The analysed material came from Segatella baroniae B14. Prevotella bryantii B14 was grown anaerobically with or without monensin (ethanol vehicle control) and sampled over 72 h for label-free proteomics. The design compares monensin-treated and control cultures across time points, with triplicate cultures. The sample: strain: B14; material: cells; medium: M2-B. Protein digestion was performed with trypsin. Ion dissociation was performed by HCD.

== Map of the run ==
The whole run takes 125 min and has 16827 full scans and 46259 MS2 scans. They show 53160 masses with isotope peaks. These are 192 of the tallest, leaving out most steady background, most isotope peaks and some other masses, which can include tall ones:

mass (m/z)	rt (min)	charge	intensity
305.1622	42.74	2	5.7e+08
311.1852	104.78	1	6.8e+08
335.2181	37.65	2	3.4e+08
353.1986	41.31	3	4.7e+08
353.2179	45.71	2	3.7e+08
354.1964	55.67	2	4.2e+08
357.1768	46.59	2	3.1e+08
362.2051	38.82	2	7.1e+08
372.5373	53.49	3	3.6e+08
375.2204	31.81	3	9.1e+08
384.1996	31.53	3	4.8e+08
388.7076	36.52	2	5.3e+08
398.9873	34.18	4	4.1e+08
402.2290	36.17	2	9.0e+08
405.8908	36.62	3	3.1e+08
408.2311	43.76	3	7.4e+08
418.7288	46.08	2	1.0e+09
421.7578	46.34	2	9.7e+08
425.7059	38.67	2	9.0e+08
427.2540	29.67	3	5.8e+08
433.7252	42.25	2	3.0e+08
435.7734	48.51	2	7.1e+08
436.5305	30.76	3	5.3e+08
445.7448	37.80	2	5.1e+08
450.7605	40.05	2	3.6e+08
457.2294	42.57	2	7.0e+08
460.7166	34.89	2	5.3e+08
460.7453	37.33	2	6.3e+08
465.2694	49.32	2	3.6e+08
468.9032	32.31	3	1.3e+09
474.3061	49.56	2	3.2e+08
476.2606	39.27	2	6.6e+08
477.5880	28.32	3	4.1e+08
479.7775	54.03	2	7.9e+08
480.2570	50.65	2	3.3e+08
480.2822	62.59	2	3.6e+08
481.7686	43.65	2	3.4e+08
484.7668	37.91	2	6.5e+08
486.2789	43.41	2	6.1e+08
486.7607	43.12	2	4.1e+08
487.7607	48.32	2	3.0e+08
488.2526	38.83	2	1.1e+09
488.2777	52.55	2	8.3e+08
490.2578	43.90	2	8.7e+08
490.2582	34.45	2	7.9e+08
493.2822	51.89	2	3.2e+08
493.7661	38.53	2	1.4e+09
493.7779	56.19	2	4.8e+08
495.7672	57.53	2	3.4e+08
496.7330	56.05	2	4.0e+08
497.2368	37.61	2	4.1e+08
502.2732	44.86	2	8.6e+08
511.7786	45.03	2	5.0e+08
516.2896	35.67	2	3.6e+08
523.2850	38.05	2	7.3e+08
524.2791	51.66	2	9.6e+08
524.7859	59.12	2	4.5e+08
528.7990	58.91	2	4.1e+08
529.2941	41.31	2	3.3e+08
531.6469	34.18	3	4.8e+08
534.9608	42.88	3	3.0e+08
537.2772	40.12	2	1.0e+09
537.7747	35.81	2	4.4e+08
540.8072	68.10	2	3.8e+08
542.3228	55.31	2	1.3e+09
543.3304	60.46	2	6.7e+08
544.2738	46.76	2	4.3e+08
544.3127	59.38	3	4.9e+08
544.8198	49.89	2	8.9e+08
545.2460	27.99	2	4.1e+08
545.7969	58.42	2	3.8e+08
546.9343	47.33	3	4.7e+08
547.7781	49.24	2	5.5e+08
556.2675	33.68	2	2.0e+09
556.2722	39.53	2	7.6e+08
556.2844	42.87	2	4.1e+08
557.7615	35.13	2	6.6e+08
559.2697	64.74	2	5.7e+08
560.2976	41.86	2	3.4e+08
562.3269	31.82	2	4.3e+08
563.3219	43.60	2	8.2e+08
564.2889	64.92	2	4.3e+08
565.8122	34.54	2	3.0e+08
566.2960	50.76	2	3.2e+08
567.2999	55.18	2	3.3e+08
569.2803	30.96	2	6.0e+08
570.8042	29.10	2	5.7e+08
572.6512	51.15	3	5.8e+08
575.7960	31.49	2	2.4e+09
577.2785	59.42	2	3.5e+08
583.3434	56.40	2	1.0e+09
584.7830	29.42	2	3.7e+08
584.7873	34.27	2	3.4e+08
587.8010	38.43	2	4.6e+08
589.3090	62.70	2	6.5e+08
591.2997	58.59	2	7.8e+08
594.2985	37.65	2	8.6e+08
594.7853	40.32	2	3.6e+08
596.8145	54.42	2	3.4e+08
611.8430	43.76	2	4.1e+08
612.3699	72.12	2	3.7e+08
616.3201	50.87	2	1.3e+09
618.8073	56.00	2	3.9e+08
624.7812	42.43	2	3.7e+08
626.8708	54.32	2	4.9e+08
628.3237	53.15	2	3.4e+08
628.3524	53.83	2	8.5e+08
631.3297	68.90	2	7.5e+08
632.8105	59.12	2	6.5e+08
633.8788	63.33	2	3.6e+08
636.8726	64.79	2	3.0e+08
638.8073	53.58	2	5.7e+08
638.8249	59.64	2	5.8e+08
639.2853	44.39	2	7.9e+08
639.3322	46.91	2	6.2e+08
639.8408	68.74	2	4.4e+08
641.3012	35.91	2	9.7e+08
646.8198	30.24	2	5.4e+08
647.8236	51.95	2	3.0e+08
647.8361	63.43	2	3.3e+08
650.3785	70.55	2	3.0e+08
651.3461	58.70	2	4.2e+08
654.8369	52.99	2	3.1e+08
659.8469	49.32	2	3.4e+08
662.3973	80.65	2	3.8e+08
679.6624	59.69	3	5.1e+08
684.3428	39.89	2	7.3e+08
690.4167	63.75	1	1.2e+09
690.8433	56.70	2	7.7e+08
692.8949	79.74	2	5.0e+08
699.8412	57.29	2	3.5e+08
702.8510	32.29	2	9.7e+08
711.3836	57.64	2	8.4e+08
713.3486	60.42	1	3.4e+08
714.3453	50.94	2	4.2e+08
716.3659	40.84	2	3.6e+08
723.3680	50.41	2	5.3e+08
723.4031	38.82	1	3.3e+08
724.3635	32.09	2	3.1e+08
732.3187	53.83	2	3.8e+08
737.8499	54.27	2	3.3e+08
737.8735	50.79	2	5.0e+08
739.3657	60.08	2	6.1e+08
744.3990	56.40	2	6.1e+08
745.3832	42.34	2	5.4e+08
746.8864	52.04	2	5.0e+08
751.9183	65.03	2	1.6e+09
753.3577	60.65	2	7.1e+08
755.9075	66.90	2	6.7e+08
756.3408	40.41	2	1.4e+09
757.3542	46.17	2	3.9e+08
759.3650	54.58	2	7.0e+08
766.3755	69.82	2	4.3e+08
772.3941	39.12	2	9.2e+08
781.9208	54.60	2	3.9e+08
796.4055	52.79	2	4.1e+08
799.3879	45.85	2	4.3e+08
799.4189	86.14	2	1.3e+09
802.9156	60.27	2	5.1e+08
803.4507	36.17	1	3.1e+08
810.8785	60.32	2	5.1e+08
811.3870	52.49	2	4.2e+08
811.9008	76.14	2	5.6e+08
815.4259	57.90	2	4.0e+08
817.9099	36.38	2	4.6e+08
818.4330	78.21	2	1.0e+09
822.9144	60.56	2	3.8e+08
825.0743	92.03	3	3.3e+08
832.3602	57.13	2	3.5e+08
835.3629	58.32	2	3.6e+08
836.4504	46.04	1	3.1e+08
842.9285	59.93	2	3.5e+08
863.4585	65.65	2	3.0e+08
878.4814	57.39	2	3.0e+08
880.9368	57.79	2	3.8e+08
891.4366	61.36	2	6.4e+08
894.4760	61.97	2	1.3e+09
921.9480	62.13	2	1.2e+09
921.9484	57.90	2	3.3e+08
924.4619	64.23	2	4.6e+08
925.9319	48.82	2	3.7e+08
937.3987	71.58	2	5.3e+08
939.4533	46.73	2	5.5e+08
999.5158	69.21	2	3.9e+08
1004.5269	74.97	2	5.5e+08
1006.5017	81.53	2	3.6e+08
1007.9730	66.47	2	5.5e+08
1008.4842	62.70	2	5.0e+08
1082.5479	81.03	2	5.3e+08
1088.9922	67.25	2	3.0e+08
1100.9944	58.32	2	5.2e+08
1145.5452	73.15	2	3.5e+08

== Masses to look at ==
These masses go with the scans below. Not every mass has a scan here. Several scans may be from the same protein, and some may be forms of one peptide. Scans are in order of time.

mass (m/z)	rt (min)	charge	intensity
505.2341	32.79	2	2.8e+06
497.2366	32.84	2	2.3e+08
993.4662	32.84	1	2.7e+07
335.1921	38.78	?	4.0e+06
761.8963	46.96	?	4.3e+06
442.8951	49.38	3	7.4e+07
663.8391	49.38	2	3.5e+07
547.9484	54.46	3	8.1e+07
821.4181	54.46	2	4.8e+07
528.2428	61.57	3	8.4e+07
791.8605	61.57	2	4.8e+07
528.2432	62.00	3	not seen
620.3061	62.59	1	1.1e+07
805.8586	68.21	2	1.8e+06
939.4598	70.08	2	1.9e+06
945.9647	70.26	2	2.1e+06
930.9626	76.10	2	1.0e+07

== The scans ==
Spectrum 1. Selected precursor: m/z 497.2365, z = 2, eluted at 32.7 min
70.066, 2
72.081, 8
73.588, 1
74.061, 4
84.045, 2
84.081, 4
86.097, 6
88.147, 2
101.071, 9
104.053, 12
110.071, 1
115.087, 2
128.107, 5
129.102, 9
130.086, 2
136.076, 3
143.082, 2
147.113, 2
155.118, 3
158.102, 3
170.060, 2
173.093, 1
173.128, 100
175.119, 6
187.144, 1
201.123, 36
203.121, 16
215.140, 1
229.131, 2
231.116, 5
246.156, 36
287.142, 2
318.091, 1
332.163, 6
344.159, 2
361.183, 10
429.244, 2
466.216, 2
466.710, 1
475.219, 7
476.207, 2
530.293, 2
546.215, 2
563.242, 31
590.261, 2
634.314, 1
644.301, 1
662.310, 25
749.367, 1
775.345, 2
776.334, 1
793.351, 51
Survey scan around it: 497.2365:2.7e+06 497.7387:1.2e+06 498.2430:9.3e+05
Interpreted peaks:
175.119: y1 +R
246.156: y2 +A
361.183: y3 +D
476.207: y4 +D
563.242: y5 +S
662.310: y6 +V
793.351: y7 +M
201.123: b2 +TV
332.163: b3 +M
229.131: y2-NH3
344.159: y3-NH3
546.215: y5-NH3
644.301: y6-H2O
775.345: y7-H2O
74.061: a1
173.128: a2
203.121: internal-VM-CO
231.116: internal-VM
318.091: internal-SDD
72.081: immonium V
104.053: immonium M
Interpretation: TVMVSDDAR
How sure: 99%

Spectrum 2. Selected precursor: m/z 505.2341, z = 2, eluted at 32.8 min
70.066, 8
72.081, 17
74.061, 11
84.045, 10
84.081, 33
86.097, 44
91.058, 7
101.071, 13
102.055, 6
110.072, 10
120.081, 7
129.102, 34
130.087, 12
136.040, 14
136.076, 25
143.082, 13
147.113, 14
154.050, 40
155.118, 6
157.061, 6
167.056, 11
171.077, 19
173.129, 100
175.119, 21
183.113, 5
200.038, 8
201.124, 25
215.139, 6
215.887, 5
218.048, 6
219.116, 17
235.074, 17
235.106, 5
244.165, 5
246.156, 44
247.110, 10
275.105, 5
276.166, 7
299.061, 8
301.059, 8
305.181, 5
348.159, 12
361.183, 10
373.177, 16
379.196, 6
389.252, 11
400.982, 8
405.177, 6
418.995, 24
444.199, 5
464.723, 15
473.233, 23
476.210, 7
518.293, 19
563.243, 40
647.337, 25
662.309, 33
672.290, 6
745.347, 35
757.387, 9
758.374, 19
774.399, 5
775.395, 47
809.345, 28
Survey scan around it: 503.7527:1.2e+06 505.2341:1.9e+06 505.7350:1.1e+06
Relative to scan 1, this peptide measures about 16.00 Da heavier. Shared peaks include that scan's b2, y1, y2, y3, y4, y5 and y6. Shifted by that mass: scan 1's b3 to 348.159, y7 to 809.345.
Interpreted peaks:
175.119: y1 +R
246.156: y2 +A
361.183: y3 +D
476.210: y4 +D
563.243: y5 +S
662.309: y6 +V
809.345: y7 +M(ox)
405.177: y7^2+
201.124: b2 +TV
348.159: b3 +M(ox)
745.347: y7-CH4SO
373.177: y7-CH4SO^2+
183.113: b2-H2O
74.061: a1
173.129: a2
473.233: precursor-CH4SO^2+
72.081: immonium V
Interpretation: TVM(ox)VSDDAR
How sure: 99%

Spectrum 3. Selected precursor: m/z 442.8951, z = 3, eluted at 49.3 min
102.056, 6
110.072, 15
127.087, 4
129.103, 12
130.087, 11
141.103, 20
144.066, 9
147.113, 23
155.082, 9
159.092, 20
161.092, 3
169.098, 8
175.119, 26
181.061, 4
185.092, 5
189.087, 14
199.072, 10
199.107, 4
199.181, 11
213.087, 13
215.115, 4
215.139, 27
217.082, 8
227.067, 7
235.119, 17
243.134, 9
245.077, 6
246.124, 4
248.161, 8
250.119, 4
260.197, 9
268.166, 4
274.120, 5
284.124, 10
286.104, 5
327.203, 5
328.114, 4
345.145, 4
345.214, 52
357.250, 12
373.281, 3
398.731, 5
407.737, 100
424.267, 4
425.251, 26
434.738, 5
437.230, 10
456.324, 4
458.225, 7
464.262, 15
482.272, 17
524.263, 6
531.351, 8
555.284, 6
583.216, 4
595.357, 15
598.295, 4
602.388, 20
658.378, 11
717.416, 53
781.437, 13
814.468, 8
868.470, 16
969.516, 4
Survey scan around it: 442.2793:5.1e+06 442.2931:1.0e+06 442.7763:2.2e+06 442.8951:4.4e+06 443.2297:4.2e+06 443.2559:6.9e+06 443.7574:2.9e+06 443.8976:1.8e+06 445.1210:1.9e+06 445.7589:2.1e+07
Interpreted peaks:
147.113: y1 +K
248.161: y2 +T
345.214: y3 +P
482.272: y4 +H
595.357: y5 +I
781.437: y6 +W
868.470: y7 +S
434.738: y7^2+
969.516: y8 +T
243.134: b2 +IE
129.103: y1-H2O
130.087: y1-NH3
327.203: y3-H2O
464.262: y4-H2O
598.295: y10-H2O^2+
215.139: a2
437.230: internal-WIH
524.263: internal-SWIH
102.056: immonium E
110.072: immonium H
159.092: immonium W
Interpretation: IEDTSWIHPTK
How sure: 99%
Probably co-isolated: APDASALLK, charge 2, m/z 443.26; its peaks: b2 169.098, y2 260.197, b3 284.124, y3 373.281, y5 531.351, y6 602.388, y7 717.416, y8 814.468

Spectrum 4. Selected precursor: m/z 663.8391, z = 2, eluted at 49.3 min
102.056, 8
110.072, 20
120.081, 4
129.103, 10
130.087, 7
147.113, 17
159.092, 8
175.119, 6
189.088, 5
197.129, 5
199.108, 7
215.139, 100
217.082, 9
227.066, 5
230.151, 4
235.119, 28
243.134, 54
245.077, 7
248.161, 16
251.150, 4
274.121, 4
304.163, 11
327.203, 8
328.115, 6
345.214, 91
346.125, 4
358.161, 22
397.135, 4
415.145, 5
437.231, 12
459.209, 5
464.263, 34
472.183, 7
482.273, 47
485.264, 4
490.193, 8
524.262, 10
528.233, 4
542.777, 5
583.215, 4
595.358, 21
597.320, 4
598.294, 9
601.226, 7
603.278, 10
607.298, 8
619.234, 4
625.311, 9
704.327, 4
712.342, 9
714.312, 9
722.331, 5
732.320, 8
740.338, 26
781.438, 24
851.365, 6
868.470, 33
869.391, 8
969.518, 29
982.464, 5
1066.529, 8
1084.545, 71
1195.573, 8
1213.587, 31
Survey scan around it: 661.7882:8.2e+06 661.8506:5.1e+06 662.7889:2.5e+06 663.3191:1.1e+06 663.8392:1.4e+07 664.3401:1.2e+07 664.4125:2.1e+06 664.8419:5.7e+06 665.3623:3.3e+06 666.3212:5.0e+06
The same neutral mass as scan 3, in a different charge state and at about the same time. Shared peaks include scan 3's y1, y2, y3, y4, y5, y6, y7 and y8.
Interpreted peaks:
147.113: y1 +K
248.161: y2 +T
345.214: y3 +P
482.273: y4 +H
595.358: y5 +I
781.438: y6 +W
868.470: y7 +S
969.518: y8 +T
485.264: y8^2+
1084.545: y9 +D
542.777: y9^2+
1213.587: y10 +E
607.298: y10^2+
243.134: b2 +IE
358.161: b3 +D
459.209: b4 +T
732.320: b6 +SW
982.464: b8 +IH
129.103: y1-H2O
130.087: y1-NH3
230.151: y2-H2O
327.203: y3-H2O
464.263: y4-H2O
1066.529: y9-H2O
1195.573: y10-H2O
598.294: y10-H2O^2+
528.233: b5-H2O
714.312: b6-H2O
215.139: a2
704.327: a6
189.088: internal-TS
199.108: internal-PT
217.082: internal-DT
227.066: internal-ED-H2O
235.119: internal-HP
245.077: internal-ED
251.150: internal-IH
274.121: internal-SW
328.115: internal-EDT-H2O
346.125: internal-EDT
437.231: internal-WIH
490.193: internal-DTSW
524.262: internal-SWIH
102.056: immonium E
110.072: immonium H
159.092: immonium W
Interpretation: IEDTSWIHPTK
How sure: 99%

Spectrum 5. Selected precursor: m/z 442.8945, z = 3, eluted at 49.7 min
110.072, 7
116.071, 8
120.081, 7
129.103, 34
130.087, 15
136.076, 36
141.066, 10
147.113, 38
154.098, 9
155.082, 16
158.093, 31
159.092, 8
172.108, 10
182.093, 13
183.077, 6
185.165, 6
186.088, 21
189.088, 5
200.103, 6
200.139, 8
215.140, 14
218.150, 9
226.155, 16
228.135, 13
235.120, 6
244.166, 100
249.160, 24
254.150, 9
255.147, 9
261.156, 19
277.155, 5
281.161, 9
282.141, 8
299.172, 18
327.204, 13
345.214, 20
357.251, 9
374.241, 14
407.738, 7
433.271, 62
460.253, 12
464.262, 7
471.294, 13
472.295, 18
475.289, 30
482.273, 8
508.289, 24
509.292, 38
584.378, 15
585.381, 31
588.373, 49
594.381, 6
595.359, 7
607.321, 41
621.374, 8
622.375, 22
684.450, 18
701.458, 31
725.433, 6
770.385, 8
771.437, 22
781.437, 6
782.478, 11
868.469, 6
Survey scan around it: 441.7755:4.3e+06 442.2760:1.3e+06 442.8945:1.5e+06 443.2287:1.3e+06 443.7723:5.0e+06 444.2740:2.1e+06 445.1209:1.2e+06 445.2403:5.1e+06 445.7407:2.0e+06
The same precursor as scan 3 and at about the same time. Shared peaks include scan 3's y1, y3, y4, y5, y6 and y7.
Interpreted peaks:
147.113: y1 +K
345.214: y3 +PT
482.273: y4 +H
595.359: y5 +I
781.437: y6 +W
868.469: y7 +S
129.103: y1-H2O
130.087: y1-NH3
116.071: y2-NH3^2+
327.204: y3-H2O
464.262: y4-H2O
215.140: a2
110.072: immonium H
159.092: immonium W
Interpretation: IEDTSWIHPTK
How sure: 90%
Probably co-isolated: NAIITIGGK, charge 2, m/z 443.77; its peaks: b2 186.088, y3 261.156, b3 299.172, y4 374.241, y5 475.289, y6 588.373, y7 701.458

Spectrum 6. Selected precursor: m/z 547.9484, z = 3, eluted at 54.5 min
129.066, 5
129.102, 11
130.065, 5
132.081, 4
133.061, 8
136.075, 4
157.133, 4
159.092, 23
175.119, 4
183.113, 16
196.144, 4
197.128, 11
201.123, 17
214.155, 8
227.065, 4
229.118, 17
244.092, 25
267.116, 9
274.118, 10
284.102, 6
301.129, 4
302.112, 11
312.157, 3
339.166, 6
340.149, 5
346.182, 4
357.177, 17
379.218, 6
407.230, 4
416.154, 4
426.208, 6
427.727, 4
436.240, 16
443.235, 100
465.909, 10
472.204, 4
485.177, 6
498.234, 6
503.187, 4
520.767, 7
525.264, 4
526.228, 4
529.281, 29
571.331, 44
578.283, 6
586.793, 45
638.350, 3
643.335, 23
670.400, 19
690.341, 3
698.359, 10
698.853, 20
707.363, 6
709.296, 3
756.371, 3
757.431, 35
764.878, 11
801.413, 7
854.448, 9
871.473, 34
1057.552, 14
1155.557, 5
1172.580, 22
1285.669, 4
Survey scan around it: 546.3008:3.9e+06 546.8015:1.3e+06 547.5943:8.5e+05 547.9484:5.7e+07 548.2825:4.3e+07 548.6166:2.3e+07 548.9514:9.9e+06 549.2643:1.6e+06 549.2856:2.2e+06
Interpreted peaks:
175.119: y1 +R
346.182: y3 +NG
443.235: y4 +P
571.331: y5 +K
670.400: y6 +V
757.431: y7 +S
379.218: y7^2+
871.473: y8 +N
436.240: y8^2+
1057.552: y9 +W
529.281: y9^2+
1172.580: y10 +D
586.793: y10^2+
1285.669: y11 +I
643.335: y11^2+
707.363: y12^2+ +Q
764.878: y13^2+ +D
229.118: b2 +LD
357.177: b3 +Q
426.208: y4-NH3
854.448: y8-NH3
427.727: y8-NH3^2+
520.767: y9-NH3^2+
1155.557: y10-NH3
578.283: y10-NH3^2+
698.359: y12-H2O^2+
698.853: y12-NH3^2+
756.371: y13-NH3^2+
339.166: b3-H2O
340.149: b3-NH3
201.123: a2
244.092: internal-DQ
274.118: internal-DW-CO
301.129: internal-WN
302.112: internal-DW
416.154: internal-DWN
472.204: internal-DQID
503.187: internal-DWNS
159.092: immonium W
Interpretation: LDQIDWNSVKPNGR
How sure: 99%

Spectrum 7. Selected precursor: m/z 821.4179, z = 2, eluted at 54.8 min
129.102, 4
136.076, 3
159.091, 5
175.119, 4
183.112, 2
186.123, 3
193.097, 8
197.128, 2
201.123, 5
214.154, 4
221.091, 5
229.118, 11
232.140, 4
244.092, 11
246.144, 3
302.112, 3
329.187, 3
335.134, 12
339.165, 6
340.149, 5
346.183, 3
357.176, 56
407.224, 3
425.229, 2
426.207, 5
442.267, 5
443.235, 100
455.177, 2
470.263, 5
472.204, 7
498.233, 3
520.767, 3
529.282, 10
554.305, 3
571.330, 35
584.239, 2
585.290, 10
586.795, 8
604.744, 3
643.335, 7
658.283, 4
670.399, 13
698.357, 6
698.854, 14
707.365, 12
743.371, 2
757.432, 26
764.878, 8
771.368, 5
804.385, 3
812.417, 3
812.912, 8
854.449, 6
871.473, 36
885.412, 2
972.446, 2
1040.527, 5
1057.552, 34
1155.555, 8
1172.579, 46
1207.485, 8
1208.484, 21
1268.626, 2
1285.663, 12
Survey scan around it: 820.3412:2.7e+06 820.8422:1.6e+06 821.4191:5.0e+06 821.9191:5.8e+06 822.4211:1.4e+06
The same neutral mass as scan 6, in a different charge state and at about the same time. The peaks in common include scan 6's y9, y9^2+, y10, y10^2+, y11, y11^2+, y12^2+ and y13^2+.
Interpreted peaks:
175.119: y1 +R
232.140: y2 +G
346.183: y3 +N
443.235: y4 +P
571.330: y5 +K
670.399: y6 +V
757.432: y7 +S
871.473: y8 +N
1057.552: y9 +W
529.282: y9^2+
1172.579: y10 +D
586.795: y10^2+
1285.663: y11 +I
643.335: y11^2+
707.365: y12^2+ +Q
764.878: y13^2+ +D
229.118: b2 +LD
357.176: b3 +Q
470.263: b4 +I
585.290: b5 +D
771.368: b6 +W
885.412: b7 +N
972.446: b8 +S
426.207: y4-NH3
554.305: y5-NH3
854.449: y8-NH3
1040.527: y9-NH3
520.767: y9-NH3^2+
1155.555: y10-NH3
1268.626: y11-NH3
698.357: y12-H2O^2+
698.854: y12-NH3^2+
339.165: b3-H2O
340.149: b3-NH3
201.123: a2
442.267: a4
743.371: a6
812.417: precursor-H2O^2+
812.912: precursor-NH3^2+
244.092: internal-DQ
302.112: internal-DW
472.204: internal-DQID
159.091: immonium W
Interpretation: LDQIDWNSVKPNGR
How sure: 99%

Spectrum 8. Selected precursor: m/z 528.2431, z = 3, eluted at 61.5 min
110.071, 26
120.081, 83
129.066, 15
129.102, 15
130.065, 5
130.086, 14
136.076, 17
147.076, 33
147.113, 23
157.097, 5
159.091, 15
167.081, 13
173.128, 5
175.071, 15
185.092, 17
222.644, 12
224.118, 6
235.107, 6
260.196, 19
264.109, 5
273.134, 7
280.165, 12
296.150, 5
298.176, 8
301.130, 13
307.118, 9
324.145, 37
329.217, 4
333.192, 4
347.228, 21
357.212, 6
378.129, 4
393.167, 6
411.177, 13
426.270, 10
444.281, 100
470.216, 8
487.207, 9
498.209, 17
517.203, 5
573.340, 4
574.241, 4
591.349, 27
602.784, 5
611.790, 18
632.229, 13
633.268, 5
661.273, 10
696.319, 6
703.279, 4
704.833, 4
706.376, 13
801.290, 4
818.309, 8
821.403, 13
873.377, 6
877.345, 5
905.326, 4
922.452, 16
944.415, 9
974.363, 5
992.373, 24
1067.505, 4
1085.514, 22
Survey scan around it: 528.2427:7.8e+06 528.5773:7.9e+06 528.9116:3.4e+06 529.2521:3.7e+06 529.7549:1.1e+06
Interpreted peaks:
147.113: y1 +K
260.196: y2 +I
347.228: y3 +S
444.281: y4 +P
222.644: y4^2+
591.349: y5 +F
706.376: y6 +D
821.403: y7 +D
922.452: y8 +T
1085.514: y9 +Y
611.790: y10^2+ +H
704.833: y11^2+ +W
175.071: b2 +SS
498.209: b4 +WH
661.273: b5 +Y
877.345: b7 +TD
992.373: b8 +D
129.102: y1-H2O
130.086: y1-NH3
329.217: y3-H2O
426.270: y4-H2O
573.340: y5-H2O
1067.505: y9-H2O
602.784: y10-H2O^2+
696.319: y11-NH3^2+
974.363: b8-H2O
147.076: a2
470.216: a4
157.097: internal-PS-CO
167.081: internal-PS-H2O
185.092: internal-PS
273.134: internal-HY-CO
280.165: internal-PSI-H2O
296.150: internal-WH-CO
298.176: internal-PSI
301.130: internal-HY
324.145: internal-WH
378.129: internal-DDF
393.167: internal-SWH-H2O
411.177: internal-SWH
487.207: internal-WHY
517.203: internal-HYTD
574.241: internal-SWHY
110.071: immonium H
120.081: immonium F
136.076: immonium Y
159.091: immonium W
Interpretation: SSWHYTDDFPSIK
How sure: 99%

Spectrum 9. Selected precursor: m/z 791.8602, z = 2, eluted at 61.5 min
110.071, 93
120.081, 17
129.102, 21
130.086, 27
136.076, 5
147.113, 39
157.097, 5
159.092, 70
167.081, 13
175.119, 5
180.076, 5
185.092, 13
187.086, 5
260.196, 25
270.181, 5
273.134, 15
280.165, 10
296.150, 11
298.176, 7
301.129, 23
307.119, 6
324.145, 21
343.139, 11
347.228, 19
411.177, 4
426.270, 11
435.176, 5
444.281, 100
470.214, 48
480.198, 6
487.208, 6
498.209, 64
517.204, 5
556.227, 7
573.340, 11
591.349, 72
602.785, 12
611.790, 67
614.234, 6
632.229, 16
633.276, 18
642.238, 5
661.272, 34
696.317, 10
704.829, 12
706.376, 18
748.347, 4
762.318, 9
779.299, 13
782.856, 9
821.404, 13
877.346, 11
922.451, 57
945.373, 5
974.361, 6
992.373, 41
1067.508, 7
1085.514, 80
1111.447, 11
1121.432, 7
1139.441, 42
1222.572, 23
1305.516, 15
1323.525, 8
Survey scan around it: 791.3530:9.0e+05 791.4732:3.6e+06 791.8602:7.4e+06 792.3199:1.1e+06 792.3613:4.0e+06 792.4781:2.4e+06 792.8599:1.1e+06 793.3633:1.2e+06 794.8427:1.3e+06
The same neutral mass as scan 8, in a different charge state and at about the same time. Recurring here: that scan's y4, y5, y6, y7, y8, y9, y10^2+ and y11^2+.
Interpreted peaks:
147.113: y1 +K
260.196: y2 +I
347.228: y3 +S
444.281: y4 +P
591.349: y5 +F
706.376: y6 +D
821.404: y7 +D
922.451: y8 +T
1085.514: y9 +Y
1222.572: y10 +H
611.790: y10^2+
704.829: y11^2+ +W
748.347: y12^2+ +S
498.209: b4
661.272: b5 +Y
762.318: b6 +T
877.346: b7 +D
992.373: b8 +D
1139.441: b9 +F
1323.525: b11 +PS
129.102: y1-H2O
130.086: y1-NH3
426.270: y4-H2O
573.340: y5-H2O
1067.508: y9-H2O
602.785: y10-H2O^2+
696.317: y11-NH3^2+
343.139: b3-H2O
480.198: b4-H2O
974.361: b8-H2O
1121.432: b9-H2O
1305.516: b11-H2O
470.214: a4
633.276: a5
1111.447: a9
782.856: precursor-H2O^2+
157.097: internal-PS-CO
167.081: internal-PS-H2O
185.092: internal-PS
273.134: internal-HY-CO
280.165: internal-PSI-H2O
296.150: internal-WH-CO
298.176: internal-PSI
301.129: internal-HY
324.145: internal-WH
411.177: internal-SWH
487.208: internal-WHY
517.204: internal-HYTD
110.071: immonium H
120.081: immonium F
136.076: immonium Y
159.092: immonium W
Interpretation: SSWHYTDDFPSIK
How sure: 99%

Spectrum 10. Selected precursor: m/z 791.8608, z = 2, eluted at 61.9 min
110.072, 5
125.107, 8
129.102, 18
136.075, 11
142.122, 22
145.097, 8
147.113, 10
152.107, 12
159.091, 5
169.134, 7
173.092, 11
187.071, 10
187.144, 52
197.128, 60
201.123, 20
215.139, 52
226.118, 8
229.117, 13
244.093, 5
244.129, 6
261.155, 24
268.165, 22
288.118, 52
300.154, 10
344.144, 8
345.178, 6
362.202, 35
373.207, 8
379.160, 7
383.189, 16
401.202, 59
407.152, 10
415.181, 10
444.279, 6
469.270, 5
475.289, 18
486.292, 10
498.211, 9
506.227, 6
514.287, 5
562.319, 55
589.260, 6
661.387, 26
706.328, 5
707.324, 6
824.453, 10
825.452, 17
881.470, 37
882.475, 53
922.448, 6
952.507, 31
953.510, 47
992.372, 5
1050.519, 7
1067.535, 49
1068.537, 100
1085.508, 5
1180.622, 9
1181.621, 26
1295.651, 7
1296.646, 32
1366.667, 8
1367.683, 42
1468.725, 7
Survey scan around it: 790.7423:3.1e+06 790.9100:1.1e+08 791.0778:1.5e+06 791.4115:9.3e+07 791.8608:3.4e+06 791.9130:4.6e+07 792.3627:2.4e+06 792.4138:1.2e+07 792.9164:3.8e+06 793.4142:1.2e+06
Same neutral mass as scan 8, in a different charge state and at about the same time. Recurring here: scan 8's b4, b8, y1, y4, y8 and y9.
Interpreted peaks:
147.113: y1 +K
444.279: y4 +PSI
922.448: y8
1085.508: y9 +Y
498.211: b4
992.372: b8
129.102: y1-H2O
345.178: y6-NH3^2+
110.072: immonium H
136.075: immonium Y
159.091: immonium W
Interpretation: SSWHYTDDFPSIK
How sure: 90%
Probably co-isolated: LTADIDAGYVSLTNK, charge 2, m/z 790.91; its peaks: b2 215.139, y2 261.155, y3 362.202, b4 401.202, y4 475.289, b5 514.287, y5 562.319, y6 661.387, y7 824.453, y8 881.470, y9 952.507, y10 1067.535, y11 1180.622, y12 1295.651

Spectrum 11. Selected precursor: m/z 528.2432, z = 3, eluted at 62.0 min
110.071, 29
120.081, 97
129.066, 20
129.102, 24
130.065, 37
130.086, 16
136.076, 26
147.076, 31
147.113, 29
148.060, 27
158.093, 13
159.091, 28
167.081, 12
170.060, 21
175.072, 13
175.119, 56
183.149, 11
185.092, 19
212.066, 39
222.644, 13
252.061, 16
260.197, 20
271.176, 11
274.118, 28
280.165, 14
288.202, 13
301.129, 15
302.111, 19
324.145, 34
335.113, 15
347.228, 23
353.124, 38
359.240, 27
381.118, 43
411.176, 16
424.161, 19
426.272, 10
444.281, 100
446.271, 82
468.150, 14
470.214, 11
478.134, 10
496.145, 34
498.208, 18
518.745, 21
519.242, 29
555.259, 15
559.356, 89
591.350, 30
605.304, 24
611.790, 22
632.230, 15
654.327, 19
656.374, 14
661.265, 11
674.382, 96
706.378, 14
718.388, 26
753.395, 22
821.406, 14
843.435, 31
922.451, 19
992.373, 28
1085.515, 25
The same precursor as scan 8. Recurring here: scan 8's y4, y4^2+, y5, y6, y7, y8, y9 and y10^2+.
Interpreted peaks:
147.113: y1 +K
260.197: y2 +I
347.228: y3 +S
444.281: y4 +P
222.644: y4^2+
591.350: y5 +F
706.378: y6 +D
821.406: y7 +D
922.451: y8 +T
1085.515: y9 +Y
611.790: y10^2+ +H
175.072: b2 +SS
498.208: b4 +WH
992.373: b8
129.102: y1-H2O
130.086: y1-NH3
426.272: y4-H2O
147.076: a2
470.214: a4
411.176: internal-SWH
110.071: immonium H
120.081: immonium F
136.076: immonium Y
159.091: immonium W
Interpretation: SSWHYTDDFPSIK
How sure: 99%

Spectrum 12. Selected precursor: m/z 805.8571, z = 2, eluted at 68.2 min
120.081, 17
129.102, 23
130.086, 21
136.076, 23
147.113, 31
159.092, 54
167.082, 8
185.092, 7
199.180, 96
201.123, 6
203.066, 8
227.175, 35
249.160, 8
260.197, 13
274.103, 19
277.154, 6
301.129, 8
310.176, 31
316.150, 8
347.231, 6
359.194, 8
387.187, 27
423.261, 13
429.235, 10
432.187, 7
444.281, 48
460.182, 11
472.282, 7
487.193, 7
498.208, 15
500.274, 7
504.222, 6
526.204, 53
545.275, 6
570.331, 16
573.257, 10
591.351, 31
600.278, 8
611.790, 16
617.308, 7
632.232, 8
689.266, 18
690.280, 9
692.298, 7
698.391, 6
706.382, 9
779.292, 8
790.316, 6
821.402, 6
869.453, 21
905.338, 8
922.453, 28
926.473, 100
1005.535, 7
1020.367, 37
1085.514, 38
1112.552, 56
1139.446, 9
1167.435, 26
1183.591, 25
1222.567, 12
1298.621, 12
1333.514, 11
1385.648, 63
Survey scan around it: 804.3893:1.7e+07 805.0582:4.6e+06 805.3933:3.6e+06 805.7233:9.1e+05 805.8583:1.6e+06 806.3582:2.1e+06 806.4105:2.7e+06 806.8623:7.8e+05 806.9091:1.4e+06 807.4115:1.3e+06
Interpreted peaks:
147.113: y1 +K
260.197: y2 +I
347.231: y3 +S
444.281: y4 +P
591.351: y5 +F
706.382: y6 +D
821.402: y7 +D
922.453: y8 +T
1085.514: y9 +Y
1222.567: y10 +H
611.790: y10^2+
203.066: b2 +SS(fo)
526.204: b4 +WH
689.266: b5 +Y
790.316: b6 +T
905.338: b7 +D
1020.367: b8 +D
1167.435: b9 +F
129.102: y1-H2O
130.086: y1-NH3
1333.514: b11-H2O
498.208: a4
1139.446: a9
167.082: internal-PS-H2O
185.092: internal-PS
201.123: internal-SI
301.129: internal-HY
120.081: immonium F
136.076: immonium Y
159.092: immonium W
Interpretation: SS(fo)WHYTDDFPSIK
How sure: 30%
Lower-ranked matches: S(fo)SWHYTDDFPSIK, probability 30%; (fo)-SSWHYTDDFPSIK, probability 25%
The peaks do not settle the modification site.

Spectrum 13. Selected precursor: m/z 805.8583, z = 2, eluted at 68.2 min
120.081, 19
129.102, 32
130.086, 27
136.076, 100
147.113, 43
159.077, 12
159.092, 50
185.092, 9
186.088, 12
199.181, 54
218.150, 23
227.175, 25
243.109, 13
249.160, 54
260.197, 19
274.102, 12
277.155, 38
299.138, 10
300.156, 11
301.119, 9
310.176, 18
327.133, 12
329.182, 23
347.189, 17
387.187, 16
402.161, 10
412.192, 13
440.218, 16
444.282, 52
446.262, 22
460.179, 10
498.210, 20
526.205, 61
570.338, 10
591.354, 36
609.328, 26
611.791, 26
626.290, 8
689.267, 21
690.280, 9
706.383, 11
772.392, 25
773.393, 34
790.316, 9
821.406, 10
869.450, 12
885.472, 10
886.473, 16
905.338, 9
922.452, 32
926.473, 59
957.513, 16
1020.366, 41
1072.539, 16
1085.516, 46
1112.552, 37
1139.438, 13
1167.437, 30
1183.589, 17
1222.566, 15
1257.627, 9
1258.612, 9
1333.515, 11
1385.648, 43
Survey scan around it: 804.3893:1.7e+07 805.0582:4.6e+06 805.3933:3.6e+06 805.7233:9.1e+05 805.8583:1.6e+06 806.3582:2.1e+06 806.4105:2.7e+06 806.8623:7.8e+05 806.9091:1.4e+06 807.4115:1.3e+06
Interpreted peaks:
147.113: y1 +K
260.197: y2 +I
444.282: y4 +PS
591.354: y5 +F
706.383: y6 +D
821.406: y7 +D
922.452: y8 +T
1085.516: y9 +Y
1222.566: y10 +H
611.791: y10^2+
526.205: b4
689.267: b5 +Y
790.316: b6 +T
905.338: b7 +D
1020.366: b8 +D
1167.437: b9 +F
129.102: y1-H2O
130.086: y1-NH3
1333.515: b11-H2O
498.210: a4
1139.438: a9
185.092: internal-PS
120.081: immonium F
136.076: immonium Y
159.092: immonium W
Interpretation: SS(fo)WHYTDDFPSIK
How sure: 35%
Lower-ranked matches: S(fo)SWHYTDDFPSIK, probability 35%; (fo)-SSWHYTDDFPSIK, probability 20%
The peaks do not settle the modification site.

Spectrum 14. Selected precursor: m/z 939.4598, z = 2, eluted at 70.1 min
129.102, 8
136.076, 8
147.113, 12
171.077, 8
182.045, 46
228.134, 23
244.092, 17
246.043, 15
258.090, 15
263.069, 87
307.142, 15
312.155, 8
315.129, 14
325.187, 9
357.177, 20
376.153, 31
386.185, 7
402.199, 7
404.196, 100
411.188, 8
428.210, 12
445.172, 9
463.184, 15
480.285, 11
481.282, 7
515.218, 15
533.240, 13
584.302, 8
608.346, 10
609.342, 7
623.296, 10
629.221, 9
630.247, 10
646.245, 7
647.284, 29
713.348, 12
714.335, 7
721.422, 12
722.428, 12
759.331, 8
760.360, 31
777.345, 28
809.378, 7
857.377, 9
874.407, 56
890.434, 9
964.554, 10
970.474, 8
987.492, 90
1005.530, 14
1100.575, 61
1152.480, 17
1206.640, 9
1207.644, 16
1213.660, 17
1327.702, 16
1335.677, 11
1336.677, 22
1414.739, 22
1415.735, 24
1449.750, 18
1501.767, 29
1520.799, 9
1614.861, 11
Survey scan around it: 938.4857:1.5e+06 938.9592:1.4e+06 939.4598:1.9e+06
Interpreted peaks:
147.113: y1 +K
307.142: y2 +C(cam)
404.196: y3 +P
533.240: y4 +E
647.284: y5 +N
760.360: y6 +L
874.407: y7 +N
987.492: y8 +L
1100.575: y9 +I
1213.660: y10 +L
1327.702: y11 +N
1414.739: y12 +S
1501.767: y13 +S
1614.861: y14 +L
263.069: b2 +DM(ox)
376.153: b3 +L
463.184: b4 +S
777.345: b7 +SNL
890.434: b8 +I
129.102: y1-H2O
386.185: y3-H2O
857.377: y7-NH3
970.474: y8-NH3
312.155: b3-CH4SO
445.172: b4-H2O
646.245: b6-H2O
713.348: b7-CH4SO
759.331: b7-H2O
228.134: internal-NL
244.092: internal-NE
258.090: internal-PC(cam)
357.177: internal-LNE
402.199: internal-LSSN
1415.735: y12 isotope
Interpretation: DM(ox)LSSNLILNLNEPC(cam)K at M+1
How sure: 99%

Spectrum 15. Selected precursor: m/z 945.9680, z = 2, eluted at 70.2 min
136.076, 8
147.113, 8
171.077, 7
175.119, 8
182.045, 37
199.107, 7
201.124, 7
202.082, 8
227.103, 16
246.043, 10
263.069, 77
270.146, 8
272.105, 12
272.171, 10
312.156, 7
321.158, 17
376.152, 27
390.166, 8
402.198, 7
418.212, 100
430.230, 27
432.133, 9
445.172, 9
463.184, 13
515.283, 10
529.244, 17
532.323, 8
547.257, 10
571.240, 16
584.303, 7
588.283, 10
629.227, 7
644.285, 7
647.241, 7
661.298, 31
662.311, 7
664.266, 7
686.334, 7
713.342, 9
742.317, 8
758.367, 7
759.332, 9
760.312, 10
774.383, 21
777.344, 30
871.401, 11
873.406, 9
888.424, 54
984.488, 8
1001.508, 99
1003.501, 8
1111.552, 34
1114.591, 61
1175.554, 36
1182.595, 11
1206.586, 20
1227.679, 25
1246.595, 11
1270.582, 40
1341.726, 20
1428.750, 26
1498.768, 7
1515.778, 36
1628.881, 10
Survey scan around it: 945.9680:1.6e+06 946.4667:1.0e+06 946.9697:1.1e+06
Interpreted peaks:
147.113: y1 +K
321.158: y2 +C(pam)
418.212: y3 +P
547.257: y4 +E
661.298: y5 +N
774.383: y6 +L
888.424: y7 +N
1001.508: y8 +L
1114.591: y9 +I
1227.679: y10 +L
1341.726: y11 +N
1428.750: y12 +S
1515.778: y13 +S
1628.881: y14 +L
263.069: b2 +DM(ox)
376.152: b3 +L
463.184: b4 +S
664.266: b6 +SN
777.344: b7 +L
1003.501: b9 +IL
529.244: y4-H2O
871.401: y7-NH3
984.488: y8-NH3
1498.768: y13-NH3
312.156: b3-CH4SO
445.172: b4-H2O
647.241: b6-NH3
713.342: b7-CH4SO
759.332: b7-H2O
760.312: b7-NH3
873.406: b8-NH3
199.107: internal-EP-CO
201.124: internal-LS
202.082: internal-SN
227.103: internal-EP
272.105: internal-PC(pam)
402.198: internal-LSSN
Interpretation: DM(ox)LSSNLILNLNEPC(pam)K
How sure: 90%

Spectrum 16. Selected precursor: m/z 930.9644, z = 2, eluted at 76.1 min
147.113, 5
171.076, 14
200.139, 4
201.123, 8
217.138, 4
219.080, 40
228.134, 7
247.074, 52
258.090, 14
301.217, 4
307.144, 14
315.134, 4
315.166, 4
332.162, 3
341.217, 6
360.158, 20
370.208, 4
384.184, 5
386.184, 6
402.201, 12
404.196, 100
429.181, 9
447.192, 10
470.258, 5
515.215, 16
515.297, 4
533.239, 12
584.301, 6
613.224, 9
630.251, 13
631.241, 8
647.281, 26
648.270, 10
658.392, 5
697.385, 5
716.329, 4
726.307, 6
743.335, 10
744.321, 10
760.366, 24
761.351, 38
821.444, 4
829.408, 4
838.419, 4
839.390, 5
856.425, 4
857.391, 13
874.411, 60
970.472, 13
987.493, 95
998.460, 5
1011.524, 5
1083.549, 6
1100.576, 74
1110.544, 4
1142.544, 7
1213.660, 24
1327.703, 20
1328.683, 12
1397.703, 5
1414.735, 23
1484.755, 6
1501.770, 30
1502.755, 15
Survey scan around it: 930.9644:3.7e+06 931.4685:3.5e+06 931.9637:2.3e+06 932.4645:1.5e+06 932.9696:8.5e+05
Interpreted peaks:
147.113: y1 +K
307.144: y2 +C(cam)
404.196: y3 +P
533.239: y4 +E
647.281: y5 +N
760.366: y6 +L
874.411: y7 +N
987.493: y8 +L
1100.576: y9 +I
1213.660: y10 +L
1327.703: y11 +N
1414.735: y12 +S
1501.770: y13 +S
247.074: b2 +DM
360.158: b3 +L
447.192: b4 +S
648.270: b6 +SN
761.351: b7 +L
1328.683: b12
386.184: y3-H2O
970.472: y8-NH3
1397.703: y12-NH3
429.181: b4-H2O
630.251: b6-H2O
631.241: b6-NH3
743.335: b7-H2O
744.321: b7-NH3
856.425: b8-H2O
1083.549: b10-H2O
219.080: a2
332.162: a3
200.139: internal-NL-CO
201.123: internal-LS
228.134: internal-NL
258.090: internal-PC(cam)
315.166: internal-SNL
341.217: internal-NLI
402.201: internal-LSSN
Interpretation: DMLSSNLILNLNEPC(cam)K
How sure: 99%

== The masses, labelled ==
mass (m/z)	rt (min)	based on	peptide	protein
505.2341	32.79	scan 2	TVM(ox)VSDDAR	susB
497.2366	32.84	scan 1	TVMVSDDAR	susB
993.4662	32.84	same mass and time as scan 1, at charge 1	TVMVSDDAR	susB
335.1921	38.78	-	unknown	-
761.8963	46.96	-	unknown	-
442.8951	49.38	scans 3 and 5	IEDTSWIHPTK	susB
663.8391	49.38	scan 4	IEDTSWIHPTK	susB
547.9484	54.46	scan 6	LDQIDWNSVKPNGR	susB
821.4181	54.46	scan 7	LDQIDWNSVKPNGR	susB
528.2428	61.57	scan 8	SSWHYTDDFPSIK	susB
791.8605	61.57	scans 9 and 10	SSWHYTDDFPSIK	susB
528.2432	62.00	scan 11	SSWHYTDDFPSIK	susB
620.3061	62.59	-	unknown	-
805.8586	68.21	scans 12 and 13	SS(fo)WHYTDDFPSIK (site uncertain)	susB
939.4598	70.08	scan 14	DM(ox)LSSNLILNLNEPC(cam)K at M+1	susB
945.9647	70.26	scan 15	DM(ox)LSSNLILNLNEPC(pam)K	susB
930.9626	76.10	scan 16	DMLSSNLILNLNEPC(cam)K	susB

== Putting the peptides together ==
- Scans 1, 2, 3, 4, 5, 6, 7, 8, 9, 10, 11, 12, 13, 14, 15 and 16: 5 peptides of Alpha-glucosidase (susB, D8DXY7, Segatella baroniae). These scans cover residues 276-311 and 324-350 of its 710 residues.